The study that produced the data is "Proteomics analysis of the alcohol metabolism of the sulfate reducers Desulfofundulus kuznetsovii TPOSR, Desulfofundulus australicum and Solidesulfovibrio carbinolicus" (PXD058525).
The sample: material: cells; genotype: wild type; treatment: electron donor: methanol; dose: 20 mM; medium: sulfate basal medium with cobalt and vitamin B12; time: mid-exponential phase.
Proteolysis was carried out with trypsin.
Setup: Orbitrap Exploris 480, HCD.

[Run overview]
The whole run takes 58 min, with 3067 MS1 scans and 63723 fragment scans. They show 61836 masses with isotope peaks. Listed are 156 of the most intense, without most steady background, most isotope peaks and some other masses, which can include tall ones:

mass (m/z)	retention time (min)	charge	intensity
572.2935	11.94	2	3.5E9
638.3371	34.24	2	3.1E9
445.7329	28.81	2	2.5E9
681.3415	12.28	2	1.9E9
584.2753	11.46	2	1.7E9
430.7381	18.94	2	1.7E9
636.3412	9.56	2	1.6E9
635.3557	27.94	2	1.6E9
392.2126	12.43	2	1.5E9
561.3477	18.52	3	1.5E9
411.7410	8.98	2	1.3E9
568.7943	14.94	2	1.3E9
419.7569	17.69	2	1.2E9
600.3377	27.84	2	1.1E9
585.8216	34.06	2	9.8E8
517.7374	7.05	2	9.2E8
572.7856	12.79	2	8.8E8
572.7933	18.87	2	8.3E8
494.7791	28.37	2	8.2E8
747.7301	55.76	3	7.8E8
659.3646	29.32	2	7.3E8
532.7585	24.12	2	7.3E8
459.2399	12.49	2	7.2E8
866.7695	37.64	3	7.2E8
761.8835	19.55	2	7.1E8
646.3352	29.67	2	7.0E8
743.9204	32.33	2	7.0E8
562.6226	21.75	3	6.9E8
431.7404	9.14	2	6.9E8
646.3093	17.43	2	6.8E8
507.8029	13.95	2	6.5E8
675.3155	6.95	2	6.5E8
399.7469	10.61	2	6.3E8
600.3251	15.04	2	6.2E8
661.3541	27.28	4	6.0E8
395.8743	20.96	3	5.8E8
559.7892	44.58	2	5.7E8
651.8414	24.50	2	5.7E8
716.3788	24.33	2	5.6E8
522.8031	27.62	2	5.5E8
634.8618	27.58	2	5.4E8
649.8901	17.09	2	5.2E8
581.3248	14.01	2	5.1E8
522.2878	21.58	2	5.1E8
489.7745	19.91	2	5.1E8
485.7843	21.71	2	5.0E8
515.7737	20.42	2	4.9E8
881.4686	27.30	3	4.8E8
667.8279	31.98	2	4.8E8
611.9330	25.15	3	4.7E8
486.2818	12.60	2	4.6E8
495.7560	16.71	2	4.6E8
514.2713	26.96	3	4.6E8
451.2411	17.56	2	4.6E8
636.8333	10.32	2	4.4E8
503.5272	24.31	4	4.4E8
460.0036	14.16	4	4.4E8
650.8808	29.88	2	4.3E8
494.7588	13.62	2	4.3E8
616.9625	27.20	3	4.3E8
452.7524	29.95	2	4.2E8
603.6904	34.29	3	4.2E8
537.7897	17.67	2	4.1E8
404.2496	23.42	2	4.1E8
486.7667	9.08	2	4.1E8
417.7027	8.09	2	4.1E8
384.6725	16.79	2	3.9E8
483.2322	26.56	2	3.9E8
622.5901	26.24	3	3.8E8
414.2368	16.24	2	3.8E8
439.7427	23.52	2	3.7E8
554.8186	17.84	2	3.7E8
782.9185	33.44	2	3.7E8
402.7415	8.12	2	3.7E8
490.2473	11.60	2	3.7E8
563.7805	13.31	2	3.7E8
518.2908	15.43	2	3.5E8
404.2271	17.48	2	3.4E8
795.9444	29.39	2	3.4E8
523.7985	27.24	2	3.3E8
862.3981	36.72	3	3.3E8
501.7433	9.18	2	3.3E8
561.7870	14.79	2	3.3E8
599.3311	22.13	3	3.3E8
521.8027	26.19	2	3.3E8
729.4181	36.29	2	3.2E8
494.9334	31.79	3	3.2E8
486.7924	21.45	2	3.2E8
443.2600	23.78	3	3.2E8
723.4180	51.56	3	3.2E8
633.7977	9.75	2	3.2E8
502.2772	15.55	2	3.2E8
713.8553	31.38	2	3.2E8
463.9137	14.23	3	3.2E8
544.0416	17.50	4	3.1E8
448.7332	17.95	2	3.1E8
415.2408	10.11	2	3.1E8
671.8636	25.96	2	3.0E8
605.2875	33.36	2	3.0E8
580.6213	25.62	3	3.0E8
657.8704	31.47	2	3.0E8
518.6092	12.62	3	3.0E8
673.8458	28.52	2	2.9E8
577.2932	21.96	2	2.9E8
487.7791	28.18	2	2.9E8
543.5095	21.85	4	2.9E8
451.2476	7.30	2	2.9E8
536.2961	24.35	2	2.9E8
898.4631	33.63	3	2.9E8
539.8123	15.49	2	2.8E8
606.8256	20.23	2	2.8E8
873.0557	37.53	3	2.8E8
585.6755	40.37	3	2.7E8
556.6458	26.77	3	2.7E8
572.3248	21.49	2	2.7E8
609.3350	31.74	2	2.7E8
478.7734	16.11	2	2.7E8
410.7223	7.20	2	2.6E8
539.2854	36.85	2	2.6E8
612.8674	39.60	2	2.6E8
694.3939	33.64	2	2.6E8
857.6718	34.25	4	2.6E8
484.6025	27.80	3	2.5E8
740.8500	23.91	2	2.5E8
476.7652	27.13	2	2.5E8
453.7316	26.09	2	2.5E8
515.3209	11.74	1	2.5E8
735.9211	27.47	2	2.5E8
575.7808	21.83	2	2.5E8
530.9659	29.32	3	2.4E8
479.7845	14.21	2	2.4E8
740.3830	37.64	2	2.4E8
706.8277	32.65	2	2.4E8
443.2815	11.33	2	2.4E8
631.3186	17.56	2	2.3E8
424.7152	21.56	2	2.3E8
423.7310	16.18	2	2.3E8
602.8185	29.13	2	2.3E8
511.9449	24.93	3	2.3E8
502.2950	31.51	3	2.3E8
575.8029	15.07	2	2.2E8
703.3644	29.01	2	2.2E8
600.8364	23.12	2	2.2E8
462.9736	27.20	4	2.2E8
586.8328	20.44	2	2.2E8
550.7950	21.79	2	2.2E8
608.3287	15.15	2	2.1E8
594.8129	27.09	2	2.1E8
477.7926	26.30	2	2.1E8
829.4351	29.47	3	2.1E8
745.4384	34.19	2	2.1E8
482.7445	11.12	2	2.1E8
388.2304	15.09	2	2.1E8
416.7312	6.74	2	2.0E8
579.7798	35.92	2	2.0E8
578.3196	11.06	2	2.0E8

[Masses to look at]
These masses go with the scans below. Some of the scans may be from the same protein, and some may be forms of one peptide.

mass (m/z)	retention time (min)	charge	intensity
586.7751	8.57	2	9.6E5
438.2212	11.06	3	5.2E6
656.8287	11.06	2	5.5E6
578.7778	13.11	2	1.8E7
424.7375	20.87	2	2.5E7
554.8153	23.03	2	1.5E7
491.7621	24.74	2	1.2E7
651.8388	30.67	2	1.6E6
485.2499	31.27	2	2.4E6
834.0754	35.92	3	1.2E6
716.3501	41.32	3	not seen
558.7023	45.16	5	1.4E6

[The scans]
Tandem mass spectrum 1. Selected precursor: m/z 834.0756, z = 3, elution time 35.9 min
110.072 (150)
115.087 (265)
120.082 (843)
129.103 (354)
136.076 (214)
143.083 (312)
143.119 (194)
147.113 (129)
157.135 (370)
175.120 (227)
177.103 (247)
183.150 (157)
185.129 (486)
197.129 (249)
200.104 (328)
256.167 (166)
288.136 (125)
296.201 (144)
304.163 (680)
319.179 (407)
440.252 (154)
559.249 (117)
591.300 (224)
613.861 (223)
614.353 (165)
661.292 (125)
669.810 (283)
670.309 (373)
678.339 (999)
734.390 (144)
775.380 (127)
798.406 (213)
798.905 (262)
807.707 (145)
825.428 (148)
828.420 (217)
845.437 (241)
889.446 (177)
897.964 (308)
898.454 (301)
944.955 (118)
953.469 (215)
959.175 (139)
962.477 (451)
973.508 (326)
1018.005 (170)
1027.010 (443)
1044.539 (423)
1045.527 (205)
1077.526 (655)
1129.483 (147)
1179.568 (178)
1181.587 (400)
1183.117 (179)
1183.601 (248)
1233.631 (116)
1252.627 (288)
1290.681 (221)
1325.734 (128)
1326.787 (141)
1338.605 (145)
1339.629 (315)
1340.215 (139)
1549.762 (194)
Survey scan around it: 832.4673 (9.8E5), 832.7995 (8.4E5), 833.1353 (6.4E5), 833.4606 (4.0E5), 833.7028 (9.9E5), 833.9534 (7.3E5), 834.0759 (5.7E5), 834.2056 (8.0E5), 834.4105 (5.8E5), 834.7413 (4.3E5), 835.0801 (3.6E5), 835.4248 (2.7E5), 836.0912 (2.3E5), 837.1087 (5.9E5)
Fragment annotation: immonium F 120.08, y2 304.16, y19++ 1077.53, int. LA 185.13, y17++ 962.48, y18++ 1027.01, y9 1044.54, y10 1181.59, int. LA-CO 157.14, b3 200.10, y8 973.51, b2 143.08, y16++ 897.96, y11 1252.63, a2 115.09, y14++ M+1 798.91, y7 845.44, y1 175.12, y10++ 591.30, y7-NH3 828.42, y17-H2O++ 953.47, y14++ 798.41, y21++ 1179.57, y16-NH3++ 889.45, y18-H2O++ 1018.01, immonium H 110.07, b6-H2O 559.25
Rank 1: AAGFTEEQAETLAHAQAELIDER [0.99]

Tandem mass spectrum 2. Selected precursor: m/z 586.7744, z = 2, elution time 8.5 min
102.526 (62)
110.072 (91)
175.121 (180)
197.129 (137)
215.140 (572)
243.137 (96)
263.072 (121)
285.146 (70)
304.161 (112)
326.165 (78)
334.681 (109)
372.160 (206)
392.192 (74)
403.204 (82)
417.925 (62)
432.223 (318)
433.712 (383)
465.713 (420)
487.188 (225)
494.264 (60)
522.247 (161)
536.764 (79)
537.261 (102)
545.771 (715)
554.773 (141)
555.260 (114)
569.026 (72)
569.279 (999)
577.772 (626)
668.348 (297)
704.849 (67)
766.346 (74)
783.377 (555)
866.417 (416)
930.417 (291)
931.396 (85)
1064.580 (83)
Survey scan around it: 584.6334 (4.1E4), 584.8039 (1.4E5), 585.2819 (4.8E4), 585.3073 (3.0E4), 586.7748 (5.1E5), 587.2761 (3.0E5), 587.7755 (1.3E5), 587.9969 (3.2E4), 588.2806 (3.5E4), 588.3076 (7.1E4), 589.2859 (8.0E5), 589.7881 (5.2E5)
Fragment annotation: y4 569.28, p-H2O++ 577.77, a2 215.14, y6 783.38, y7++ 465.71, y7-CH4SO 866.42, y7-CH4SO++ 433.71, y3 432.22, y5 668.35, y7 930.42, b4-H2O 487.19, b3-H2O 372.16, y1 175.12, y8++ 522.25, p-CH4SO++ 554.77, int. M[Oxidation]D 263.07, y2 304.16, y5++ 334.68, b2 243.14, immonium H 110.07, y5-NH3++ 326.17, y6++ 392.19, y6-NH3 766.35, y4++ 285.15
Rank 1: EIM[Oxidation]DVHQER [0.99]

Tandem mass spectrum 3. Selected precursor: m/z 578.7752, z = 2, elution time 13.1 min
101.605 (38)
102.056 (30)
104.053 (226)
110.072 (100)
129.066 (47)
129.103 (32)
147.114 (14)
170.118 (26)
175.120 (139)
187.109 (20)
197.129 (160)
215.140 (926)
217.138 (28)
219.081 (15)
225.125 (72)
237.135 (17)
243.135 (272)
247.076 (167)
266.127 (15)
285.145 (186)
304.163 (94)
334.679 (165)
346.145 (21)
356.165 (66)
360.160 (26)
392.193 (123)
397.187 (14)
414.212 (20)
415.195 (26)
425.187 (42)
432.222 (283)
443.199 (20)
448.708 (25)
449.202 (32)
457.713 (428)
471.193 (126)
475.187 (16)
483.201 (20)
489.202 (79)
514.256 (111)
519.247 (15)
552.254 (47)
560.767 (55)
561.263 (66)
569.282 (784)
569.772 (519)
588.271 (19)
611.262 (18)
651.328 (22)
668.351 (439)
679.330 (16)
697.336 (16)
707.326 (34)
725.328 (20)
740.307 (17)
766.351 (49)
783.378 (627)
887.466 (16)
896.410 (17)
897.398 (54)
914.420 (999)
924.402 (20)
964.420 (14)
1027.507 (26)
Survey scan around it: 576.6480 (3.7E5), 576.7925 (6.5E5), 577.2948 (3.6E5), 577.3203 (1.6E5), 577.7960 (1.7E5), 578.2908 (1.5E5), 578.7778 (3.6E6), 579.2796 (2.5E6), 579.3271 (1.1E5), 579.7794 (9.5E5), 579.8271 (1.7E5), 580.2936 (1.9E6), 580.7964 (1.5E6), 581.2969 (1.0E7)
Relative to scan 2, this peptide measures about 16.00 Da lighter. Shared peaks include scan 2's y2, y3, y4, y4++, y5, y5++, y6 and y6++. Moved by the same mass, divided by the ion's charge: that scan's y7 to 914.42, y7++ to 457.71, y8++ to 514.26.
Fragment annotation: y7 914.42, a2 215.14, y4 569.28, y6 783.38, p-H2O++ 569.77, y5 668.35, y7++ 457.71, y3 432.22, b2 243.14, immonium M 104.05, y4++ 285.15, int. MD 247.08, y5++ 334.68, y1 175.12, b4-H2O 471.19, y6++ 392.19, y8++ 514.26, immonium H 110.07, y2 304.16, b4 489.20, b2-H2O 225.13, b3-H2O 356.17, y7-NH3 897.40, y6-NH3 766.35, y4-NH3 552.25, b6-H2O 707.33, y7-NH3++ 449.20, a1 102.06, y3-NH3 415.20, y8 1027.51, int. IMD 360.16, y7-H2O++ 448.71, y5-NH3 651.33, int. MDV 346.15, y3-H2O 414.21, b6 725.33, int. MDVH 483.20, b5 588.27, int. VH 237.14, y7-H2O 896.41, a6 697.34, int. HQ 266.13, int. MD-CO 219.08, b8-H2O 964.42
Rank 1: EIMDVHQER [0.99]

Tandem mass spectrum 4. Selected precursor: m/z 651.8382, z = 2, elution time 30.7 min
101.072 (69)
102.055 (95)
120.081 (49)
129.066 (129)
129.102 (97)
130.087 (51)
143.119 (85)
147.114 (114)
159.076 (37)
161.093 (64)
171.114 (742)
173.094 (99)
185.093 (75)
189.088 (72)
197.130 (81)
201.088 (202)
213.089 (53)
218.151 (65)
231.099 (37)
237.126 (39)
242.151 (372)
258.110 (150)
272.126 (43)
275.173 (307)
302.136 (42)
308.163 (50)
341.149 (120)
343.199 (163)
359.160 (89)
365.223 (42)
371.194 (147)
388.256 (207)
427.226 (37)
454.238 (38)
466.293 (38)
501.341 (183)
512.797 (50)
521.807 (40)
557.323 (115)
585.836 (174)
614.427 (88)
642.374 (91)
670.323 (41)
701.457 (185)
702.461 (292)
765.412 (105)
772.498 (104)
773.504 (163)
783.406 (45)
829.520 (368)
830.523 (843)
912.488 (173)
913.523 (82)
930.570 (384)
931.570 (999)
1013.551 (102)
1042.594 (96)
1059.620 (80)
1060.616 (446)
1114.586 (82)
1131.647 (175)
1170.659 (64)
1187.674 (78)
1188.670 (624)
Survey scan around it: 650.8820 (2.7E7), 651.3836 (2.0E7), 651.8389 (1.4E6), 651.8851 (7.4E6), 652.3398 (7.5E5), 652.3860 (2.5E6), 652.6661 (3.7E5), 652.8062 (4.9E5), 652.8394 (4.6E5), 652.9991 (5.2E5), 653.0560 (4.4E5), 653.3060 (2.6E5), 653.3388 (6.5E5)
Fragment annotation: y8 912.49, y1 147.11, y7 765.41, y1-H2O 129.10, y10 1114.59, b2 189.09, y2 218.15, a2 161.09, y1-NH3 130.09, immonium F 120.08, b3-H2O 272.13, y3 365.22
Rank 1: TSTTFDTLAFAK [0.90]
Further peaks fit a co-eluting peptide: IGAETGASILLGAK, charge 2, m/z 650.88; its peaks: b2 171.11, b3 242.15, y3 275.17, b4 371.19, y4 388.26, y5 501.34, y6 614.43, y7 701.46, y8 772.50, y9 829.52, y10 930.57, y13 1187.67

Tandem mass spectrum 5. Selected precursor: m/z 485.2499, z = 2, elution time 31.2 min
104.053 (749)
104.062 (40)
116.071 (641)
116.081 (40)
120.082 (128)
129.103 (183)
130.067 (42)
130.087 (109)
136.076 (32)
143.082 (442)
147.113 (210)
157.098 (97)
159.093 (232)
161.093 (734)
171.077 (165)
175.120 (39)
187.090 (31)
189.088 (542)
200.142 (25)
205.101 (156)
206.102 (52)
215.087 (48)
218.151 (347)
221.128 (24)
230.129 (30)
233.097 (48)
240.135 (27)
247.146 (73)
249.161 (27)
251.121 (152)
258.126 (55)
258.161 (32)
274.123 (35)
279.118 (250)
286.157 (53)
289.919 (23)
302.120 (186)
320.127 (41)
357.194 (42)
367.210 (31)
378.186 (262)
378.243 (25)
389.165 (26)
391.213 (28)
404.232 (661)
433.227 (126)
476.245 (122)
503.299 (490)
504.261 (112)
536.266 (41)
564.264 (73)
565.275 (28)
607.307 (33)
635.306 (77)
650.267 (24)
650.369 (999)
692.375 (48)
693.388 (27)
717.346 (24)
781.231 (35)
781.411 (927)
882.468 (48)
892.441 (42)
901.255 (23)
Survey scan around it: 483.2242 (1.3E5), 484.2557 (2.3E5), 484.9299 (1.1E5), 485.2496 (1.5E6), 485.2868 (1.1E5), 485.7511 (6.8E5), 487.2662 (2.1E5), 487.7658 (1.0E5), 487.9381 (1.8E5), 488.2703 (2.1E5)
Fragment annotation: y5 650.37, y6 781.41, immonium M 104.05, a2 161.09, y3 404.23, b2 189.09, y4 503.30, y2 218.15, int. MFV 378.19, int. MF 279.12, immonium W 159.09, y1 147.11, b3-H2O 302.12, y1-H2O 129.10, b2-H2O 171.08, int. TM-CO 205.10, int. MF-CO 251.12, immonium F 120.08, int. FVW 433.23, p-H2O++ 476.25, int. FVWA 504.26, y1-NH3 130.09, int. MFVW 564.26, int. FV 247.15, int. WA 258.13, int. VW 286.16, int. TM-H2O 215.09, int. TM 233.10, y7 882.47, int. VWA 357.19, b3 320.13, int. VW-CO 258.16, int. WA-CO 230.13, y6++ 391.21, y2-H2O 200.14
Rank 1: STMFVWAK [0.99]

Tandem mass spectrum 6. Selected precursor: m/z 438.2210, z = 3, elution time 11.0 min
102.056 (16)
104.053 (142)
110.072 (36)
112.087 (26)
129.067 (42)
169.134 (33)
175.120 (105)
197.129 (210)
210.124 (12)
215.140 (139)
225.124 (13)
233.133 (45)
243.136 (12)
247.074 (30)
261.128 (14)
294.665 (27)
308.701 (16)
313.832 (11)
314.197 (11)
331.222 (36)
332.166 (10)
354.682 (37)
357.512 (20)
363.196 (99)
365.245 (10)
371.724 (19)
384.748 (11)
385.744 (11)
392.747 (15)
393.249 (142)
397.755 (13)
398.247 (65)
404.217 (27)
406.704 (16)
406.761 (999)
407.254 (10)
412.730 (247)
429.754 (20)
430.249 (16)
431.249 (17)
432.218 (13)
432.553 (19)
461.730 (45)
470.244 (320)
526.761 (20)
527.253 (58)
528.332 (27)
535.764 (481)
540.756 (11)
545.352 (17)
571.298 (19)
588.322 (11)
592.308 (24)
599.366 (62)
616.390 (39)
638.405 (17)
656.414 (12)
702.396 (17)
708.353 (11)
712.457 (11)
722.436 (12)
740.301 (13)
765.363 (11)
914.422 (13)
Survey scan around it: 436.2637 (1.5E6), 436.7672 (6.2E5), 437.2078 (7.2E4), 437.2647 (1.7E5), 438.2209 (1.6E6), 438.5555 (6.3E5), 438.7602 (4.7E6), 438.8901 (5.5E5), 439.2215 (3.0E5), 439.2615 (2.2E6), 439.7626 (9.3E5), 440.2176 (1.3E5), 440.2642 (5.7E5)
Relative to scan 3, the neutral mass is about 156.11 Da heavier. Recurring here: that scan's b2 and y1. Moved by the same mass, divided by the ion's charge: that scan's y3 to 588.32 (y4 here), y4++ to 363.20 (y5++ here), y5++ to 412.73 (y6++ here), y6++ to 470.24 (y7++ here), y7++ to 535.76 (y8++ here).
Fragment annotation: y8++ 535.76, y7++ 470.24, y6++ 412.73, immonium M 104.05, a2 215.14, y1 175.12, y5++ 363.20, y8-NH3++ 527.25, y7-NH3++ 461.73, y5-NH3++ 354.68, y2 331.22, immonium H 110.07, int. MD 247.07, y6-NH3++ 404.22, y4++ 294.67, immonium R-NH3 112.09, y9++ 592.31, y8+++ 357.51, y8-H2O++ 526.76, y4-NH3 571.30, p-H2O+++ M+1 432.55, a1 102.06, p-H2O+++ 432.22, b2-H2O 225.12, b2 243.14, y2-NH3 314.20, y4 588.32, y5-NH3 708.35, y7+++ 313.83
Rank 1: EIMDVHQERR [0.99]

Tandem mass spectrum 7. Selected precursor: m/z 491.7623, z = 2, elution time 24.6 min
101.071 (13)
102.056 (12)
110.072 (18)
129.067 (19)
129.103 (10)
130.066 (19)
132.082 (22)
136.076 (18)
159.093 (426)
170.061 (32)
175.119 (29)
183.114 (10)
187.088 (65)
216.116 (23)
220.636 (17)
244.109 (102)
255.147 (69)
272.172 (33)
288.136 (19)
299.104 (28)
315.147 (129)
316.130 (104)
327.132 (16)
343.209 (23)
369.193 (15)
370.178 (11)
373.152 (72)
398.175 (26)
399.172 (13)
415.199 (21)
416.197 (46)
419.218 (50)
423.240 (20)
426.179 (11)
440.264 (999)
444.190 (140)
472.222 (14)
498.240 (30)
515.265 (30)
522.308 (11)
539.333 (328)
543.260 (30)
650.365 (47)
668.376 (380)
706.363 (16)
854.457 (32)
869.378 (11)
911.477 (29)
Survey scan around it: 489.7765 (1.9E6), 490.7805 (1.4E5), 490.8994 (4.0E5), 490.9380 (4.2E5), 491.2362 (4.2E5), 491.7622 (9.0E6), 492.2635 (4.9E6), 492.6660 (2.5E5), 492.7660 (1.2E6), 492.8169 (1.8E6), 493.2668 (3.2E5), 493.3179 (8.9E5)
Fragment annotation: y4 440.26, immonium W 159.09, y6 668.38, y5 539.33, b4 444.19, b3 315.15, int. WE 316.13, int. GW 244.11, int. GWE 373.15, y2-NH3 255.15, y7-NH3++ 419.22, y6-H2O 650.37, a4 416.20, y2 272.17, y7 854.46, a5 515.27, b5 543.26, y8 911.48, y1 175.12, y3 343.21, int. GW-CO 216.12, int. WEV 415.20, y4-NH3 423.24, b2 129.07, int. WE-CO 288.14, y4++ 220.64, int. GWEV 472.22, a2 101.07, immonium E 102.06, b4-H2O 426.18, y5-NH3 522.31
Rank 1: AGWEVPAPR [0.99]

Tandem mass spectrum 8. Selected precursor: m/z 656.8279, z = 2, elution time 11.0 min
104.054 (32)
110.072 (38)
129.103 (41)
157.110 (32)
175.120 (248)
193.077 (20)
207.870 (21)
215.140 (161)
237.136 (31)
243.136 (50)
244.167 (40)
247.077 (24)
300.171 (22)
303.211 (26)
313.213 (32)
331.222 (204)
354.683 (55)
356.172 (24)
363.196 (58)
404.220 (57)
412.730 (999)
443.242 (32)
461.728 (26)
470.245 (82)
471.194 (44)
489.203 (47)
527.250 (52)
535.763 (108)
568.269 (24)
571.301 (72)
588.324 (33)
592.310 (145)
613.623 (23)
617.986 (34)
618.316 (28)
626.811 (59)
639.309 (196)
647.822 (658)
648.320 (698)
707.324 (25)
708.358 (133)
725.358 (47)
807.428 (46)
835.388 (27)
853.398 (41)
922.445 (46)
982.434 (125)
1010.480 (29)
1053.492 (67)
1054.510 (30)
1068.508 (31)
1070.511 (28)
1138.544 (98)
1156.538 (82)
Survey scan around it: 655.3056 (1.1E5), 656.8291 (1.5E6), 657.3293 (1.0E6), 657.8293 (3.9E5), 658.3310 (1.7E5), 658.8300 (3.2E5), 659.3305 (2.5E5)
The same neutral mass as scan 6, in a different charge state and at about the same time. The peaks in common include that scan's y1, y2, y4, y5++, y6++, y7++, y8++ and y9++.
Fragment annotation: y6++ 412.73, p-NH3++ 648.32, p-H2O++ 647.82, y1 175.12, y2 331.22, a2 215.14, y9++ 592.31, y5-NH3 708.36, b8 982.43, y8++ 535.76, b9 1138.54, y7++ 470.25, y4-NH3 571.30, y8-NH3 1053.49, y5++ 363.20, y6-NH3++ 404.22, y5-NH3++ 354.68, y8-NH3++ 527.25, b2 243.14, b4 489.20, y7-NH3 922.45, y6-NH3 807.43, b4-H2O 471.19, b7 853.40, immonium H 110.07, y4 588.32, y1-H2O 157.11, y2-H2O 313.21, immonium M 104.05, y3-NH3 443.24, int. VH 237.14, y8 1070.51, b7-H2O 835.39, y7-NH3++ 461.73, b6-H2O 707.32, int. MD 247.08
Rank 1: EIMDVHQERR [0.99]

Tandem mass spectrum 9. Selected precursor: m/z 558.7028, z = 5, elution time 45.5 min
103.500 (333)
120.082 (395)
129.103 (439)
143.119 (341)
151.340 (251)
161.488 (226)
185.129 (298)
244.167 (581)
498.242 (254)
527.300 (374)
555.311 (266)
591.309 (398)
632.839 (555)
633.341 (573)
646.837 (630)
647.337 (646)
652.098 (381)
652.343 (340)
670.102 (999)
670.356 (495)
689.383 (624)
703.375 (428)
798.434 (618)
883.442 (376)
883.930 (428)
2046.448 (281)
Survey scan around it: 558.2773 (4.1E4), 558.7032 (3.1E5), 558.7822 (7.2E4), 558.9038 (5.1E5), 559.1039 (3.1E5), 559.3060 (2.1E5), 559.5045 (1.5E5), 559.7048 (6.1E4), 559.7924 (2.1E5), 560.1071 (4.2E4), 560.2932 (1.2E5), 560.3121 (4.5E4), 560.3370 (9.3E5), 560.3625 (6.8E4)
Fragment annotation: none made
Rank 1: none found

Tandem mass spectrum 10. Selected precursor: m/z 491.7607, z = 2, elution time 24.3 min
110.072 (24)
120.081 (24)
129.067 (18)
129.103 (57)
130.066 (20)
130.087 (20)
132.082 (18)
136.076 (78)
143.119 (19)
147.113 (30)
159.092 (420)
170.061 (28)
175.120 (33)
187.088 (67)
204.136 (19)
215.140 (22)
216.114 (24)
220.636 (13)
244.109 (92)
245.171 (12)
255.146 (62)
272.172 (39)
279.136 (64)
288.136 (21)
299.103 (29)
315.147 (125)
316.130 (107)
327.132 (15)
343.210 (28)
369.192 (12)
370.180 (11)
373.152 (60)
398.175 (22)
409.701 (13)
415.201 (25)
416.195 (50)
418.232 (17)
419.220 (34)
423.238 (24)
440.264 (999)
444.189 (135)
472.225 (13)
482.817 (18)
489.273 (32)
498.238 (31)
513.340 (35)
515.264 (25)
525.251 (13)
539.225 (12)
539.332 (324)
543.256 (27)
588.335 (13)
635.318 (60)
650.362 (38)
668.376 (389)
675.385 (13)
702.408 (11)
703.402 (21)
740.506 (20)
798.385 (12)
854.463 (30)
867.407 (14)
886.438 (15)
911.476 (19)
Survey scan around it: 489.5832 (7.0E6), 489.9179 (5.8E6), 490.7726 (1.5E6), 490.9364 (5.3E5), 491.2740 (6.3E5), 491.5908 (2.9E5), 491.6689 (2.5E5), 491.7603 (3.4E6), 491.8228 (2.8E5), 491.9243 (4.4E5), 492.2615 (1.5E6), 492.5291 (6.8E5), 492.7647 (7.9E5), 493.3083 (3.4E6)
Same precursor as scan 7 and at about the same time. Recurring here: scan 7's y2, y3, y4, y4++, y5, y6, y7 and y8.
Fragment annotation: y4 440.26, immonium W 159.09, y6 668.38, y5 539.33, b4 444.19, b3 315.15, int. WE 316.13, int. GW 244.11, y2-NH3 255.15, int. GWE 373.15, a4 416.20, y2 272.17, y6-H2O 650.36, y7-NH3++ 419.22, y1 175.12, y7 854.46, y3 343.21, b5 543.26, a5 515.26, int. WEV 415.20, int. GW-CO 216.11, y4-NH3 423.24, int. WE-CO 288.14, y8 911.48, b2 129.07, y4++ 220.64, b5-H2O 525.25
Rank 1: AGWEVPAPR [0.99]

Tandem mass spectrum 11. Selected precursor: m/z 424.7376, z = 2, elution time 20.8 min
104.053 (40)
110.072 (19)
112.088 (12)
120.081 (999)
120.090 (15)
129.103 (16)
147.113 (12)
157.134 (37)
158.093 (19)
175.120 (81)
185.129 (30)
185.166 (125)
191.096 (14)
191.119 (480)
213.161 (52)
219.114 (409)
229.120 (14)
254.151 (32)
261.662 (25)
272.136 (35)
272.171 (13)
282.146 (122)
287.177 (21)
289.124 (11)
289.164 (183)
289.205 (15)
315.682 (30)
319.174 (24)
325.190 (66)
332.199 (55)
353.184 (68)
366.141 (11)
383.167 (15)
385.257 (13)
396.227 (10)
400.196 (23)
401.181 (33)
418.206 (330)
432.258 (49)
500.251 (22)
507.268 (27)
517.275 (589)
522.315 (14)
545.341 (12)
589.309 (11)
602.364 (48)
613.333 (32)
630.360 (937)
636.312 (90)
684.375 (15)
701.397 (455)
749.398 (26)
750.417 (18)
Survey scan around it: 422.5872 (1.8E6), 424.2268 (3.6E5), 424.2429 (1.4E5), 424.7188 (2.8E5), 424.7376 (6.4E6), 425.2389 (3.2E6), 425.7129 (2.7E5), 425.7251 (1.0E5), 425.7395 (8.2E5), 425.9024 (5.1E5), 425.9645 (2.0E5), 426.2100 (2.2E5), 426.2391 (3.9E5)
Fragment annotation: immonium F 120.08, y5 630.36, y4 517.28, a2 191.12, y6 701.40, b2 219.11, y3 418.21, y2 289.16, int. LV-CO 185.17, y1 175.12, b3 332.20, int. LV 213.16, int. AL-CO 157.13, y2-NH3 272.14, y3-NH3 401.18, y5-NH3 613.33, y5++ 315.68, int. AL 185.13, y3-H2O 400.20, y4-NH3 500.25, y1-NH3 158.09, y6-NH3 684.38, int. VE 229.12, immonium R-NH3 112.09
Rank 1: FALVENR [0.99]

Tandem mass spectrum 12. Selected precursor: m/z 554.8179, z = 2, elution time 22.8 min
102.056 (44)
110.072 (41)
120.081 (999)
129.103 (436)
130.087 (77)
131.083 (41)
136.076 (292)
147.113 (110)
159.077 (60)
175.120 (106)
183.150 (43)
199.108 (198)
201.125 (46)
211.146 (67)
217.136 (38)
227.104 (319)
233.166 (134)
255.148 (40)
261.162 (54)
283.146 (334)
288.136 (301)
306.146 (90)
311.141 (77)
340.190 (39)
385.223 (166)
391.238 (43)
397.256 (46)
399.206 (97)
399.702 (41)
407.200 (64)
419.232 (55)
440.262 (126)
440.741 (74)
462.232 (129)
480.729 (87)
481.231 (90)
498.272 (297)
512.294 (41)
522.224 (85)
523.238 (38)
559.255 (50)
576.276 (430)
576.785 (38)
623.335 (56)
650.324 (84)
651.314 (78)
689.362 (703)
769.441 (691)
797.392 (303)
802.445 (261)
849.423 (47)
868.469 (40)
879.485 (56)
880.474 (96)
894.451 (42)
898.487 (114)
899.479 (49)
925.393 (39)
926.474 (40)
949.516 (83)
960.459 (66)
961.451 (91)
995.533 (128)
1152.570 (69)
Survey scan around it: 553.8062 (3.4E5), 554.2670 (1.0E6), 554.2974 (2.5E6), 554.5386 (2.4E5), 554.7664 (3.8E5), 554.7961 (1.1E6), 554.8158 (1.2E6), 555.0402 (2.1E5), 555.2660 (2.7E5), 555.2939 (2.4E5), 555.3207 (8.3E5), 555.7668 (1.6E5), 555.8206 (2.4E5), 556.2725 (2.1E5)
Fragment annotation: immonium F 120.08, y6 769.44, y1-H2O 129.10, y8++ 498.27, y6++ 385.22, y8 995.53, y7 898.49, y1 147.11, y7-H2O 880.47, y1-NH3 130.09, y7-H2O++ 440.74, b2 211.15, int. PFQHL 623.34, b4-H2O 419.23, b7 849.42, y3 397.26, immonium E 102.06, a2 183.15, immonium H 110.07, b3 340.19
Rank 1: IPEPFQHLK [0.99]
Further peaks fit a co-eluting peptide: GTFIINGTER, charge 2, m/z 554.30; its peaks: b2 159.08, y1 175.12, b3 306.15, y4 462.23, y5 576.28, y6 689.36, y7 802.45, y8 949.52

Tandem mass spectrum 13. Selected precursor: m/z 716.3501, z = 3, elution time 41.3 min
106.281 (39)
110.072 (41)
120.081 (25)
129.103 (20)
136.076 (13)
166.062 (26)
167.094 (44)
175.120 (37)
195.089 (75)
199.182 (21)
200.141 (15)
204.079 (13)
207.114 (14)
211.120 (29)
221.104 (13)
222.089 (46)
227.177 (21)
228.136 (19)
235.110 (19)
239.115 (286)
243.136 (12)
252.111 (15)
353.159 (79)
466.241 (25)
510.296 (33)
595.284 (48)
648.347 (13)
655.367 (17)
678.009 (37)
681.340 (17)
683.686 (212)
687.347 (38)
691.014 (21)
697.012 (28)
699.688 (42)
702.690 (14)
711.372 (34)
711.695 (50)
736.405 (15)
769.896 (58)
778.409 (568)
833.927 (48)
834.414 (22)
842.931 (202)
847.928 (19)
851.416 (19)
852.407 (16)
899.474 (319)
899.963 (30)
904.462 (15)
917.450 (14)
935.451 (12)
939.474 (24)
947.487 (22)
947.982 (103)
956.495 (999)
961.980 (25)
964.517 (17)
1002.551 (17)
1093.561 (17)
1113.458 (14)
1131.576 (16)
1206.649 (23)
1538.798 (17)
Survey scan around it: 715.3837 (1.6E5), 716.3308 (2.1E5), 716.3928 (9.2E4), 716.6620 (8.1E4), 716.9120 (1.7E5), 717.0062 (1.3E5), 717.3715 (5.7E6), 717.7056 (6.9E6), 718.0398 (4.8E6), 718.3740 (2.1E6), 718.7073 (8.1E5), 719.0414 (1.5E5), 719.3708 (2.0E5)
Fragment annotation: none made
Rank 1: not identified

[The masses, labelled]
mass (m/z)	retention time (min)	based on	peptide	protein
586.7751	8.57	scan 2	EIM[Oxidation]DVHQER	Aminotransferase (A0A4P6HN30)
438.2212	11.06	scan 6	EIMDVHQERR	Aminotransferase (A0A4P6HN30)
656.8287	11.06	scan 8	EIMDVHQERR	Aminotransferase (A0A4P6HN30)
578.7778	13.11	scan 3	EIMDVHQER	Aminotransferase (A0A4P6HN30)
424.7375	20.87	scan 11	FALVENR	Aminotransferase (A0A4P6HN30)
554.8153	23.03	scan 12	IPEPFQHLK	Aminotransferase (A0A4P6HN30)
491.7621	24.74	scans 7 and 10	AGWEVPAPR	Aminotransferase (A0A4P6HN30)
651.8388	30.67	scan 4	TSTTFDTLAFAK	DUF1640 domain-containing protein (A0A4V0YR47)
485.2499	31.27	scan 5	STMFVWAK	Aminotransferase (A0A4P6HN30)
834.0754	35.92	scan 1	AAGFTEEQAETLAHAQAELIDER	DUF1640 domain-containing protein (A0A4V0YR47)
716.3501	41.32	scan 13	not assigned	-
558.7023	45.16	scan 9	not assigned	-

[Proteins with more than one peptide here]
- Scans 1 and 4: 2 peptides of DUF1640 domain-containing protein (C3Y92_15410, A0A4V0YR47, Solidesulfovibrio carbinolicus). These scans cover residues 2-13 and 17-39 of its 75 residues.
- Scans 2, 3, 5, 6, 7, 8, 10, 11 and 12: 6 peptides of Aminotransferase (C3Y92_13280, A0A4P6HN30, Solidesulfovibrio carbinolicus). These scans cover residues 292-301, 311-336 and 368-374 of its 390 residues.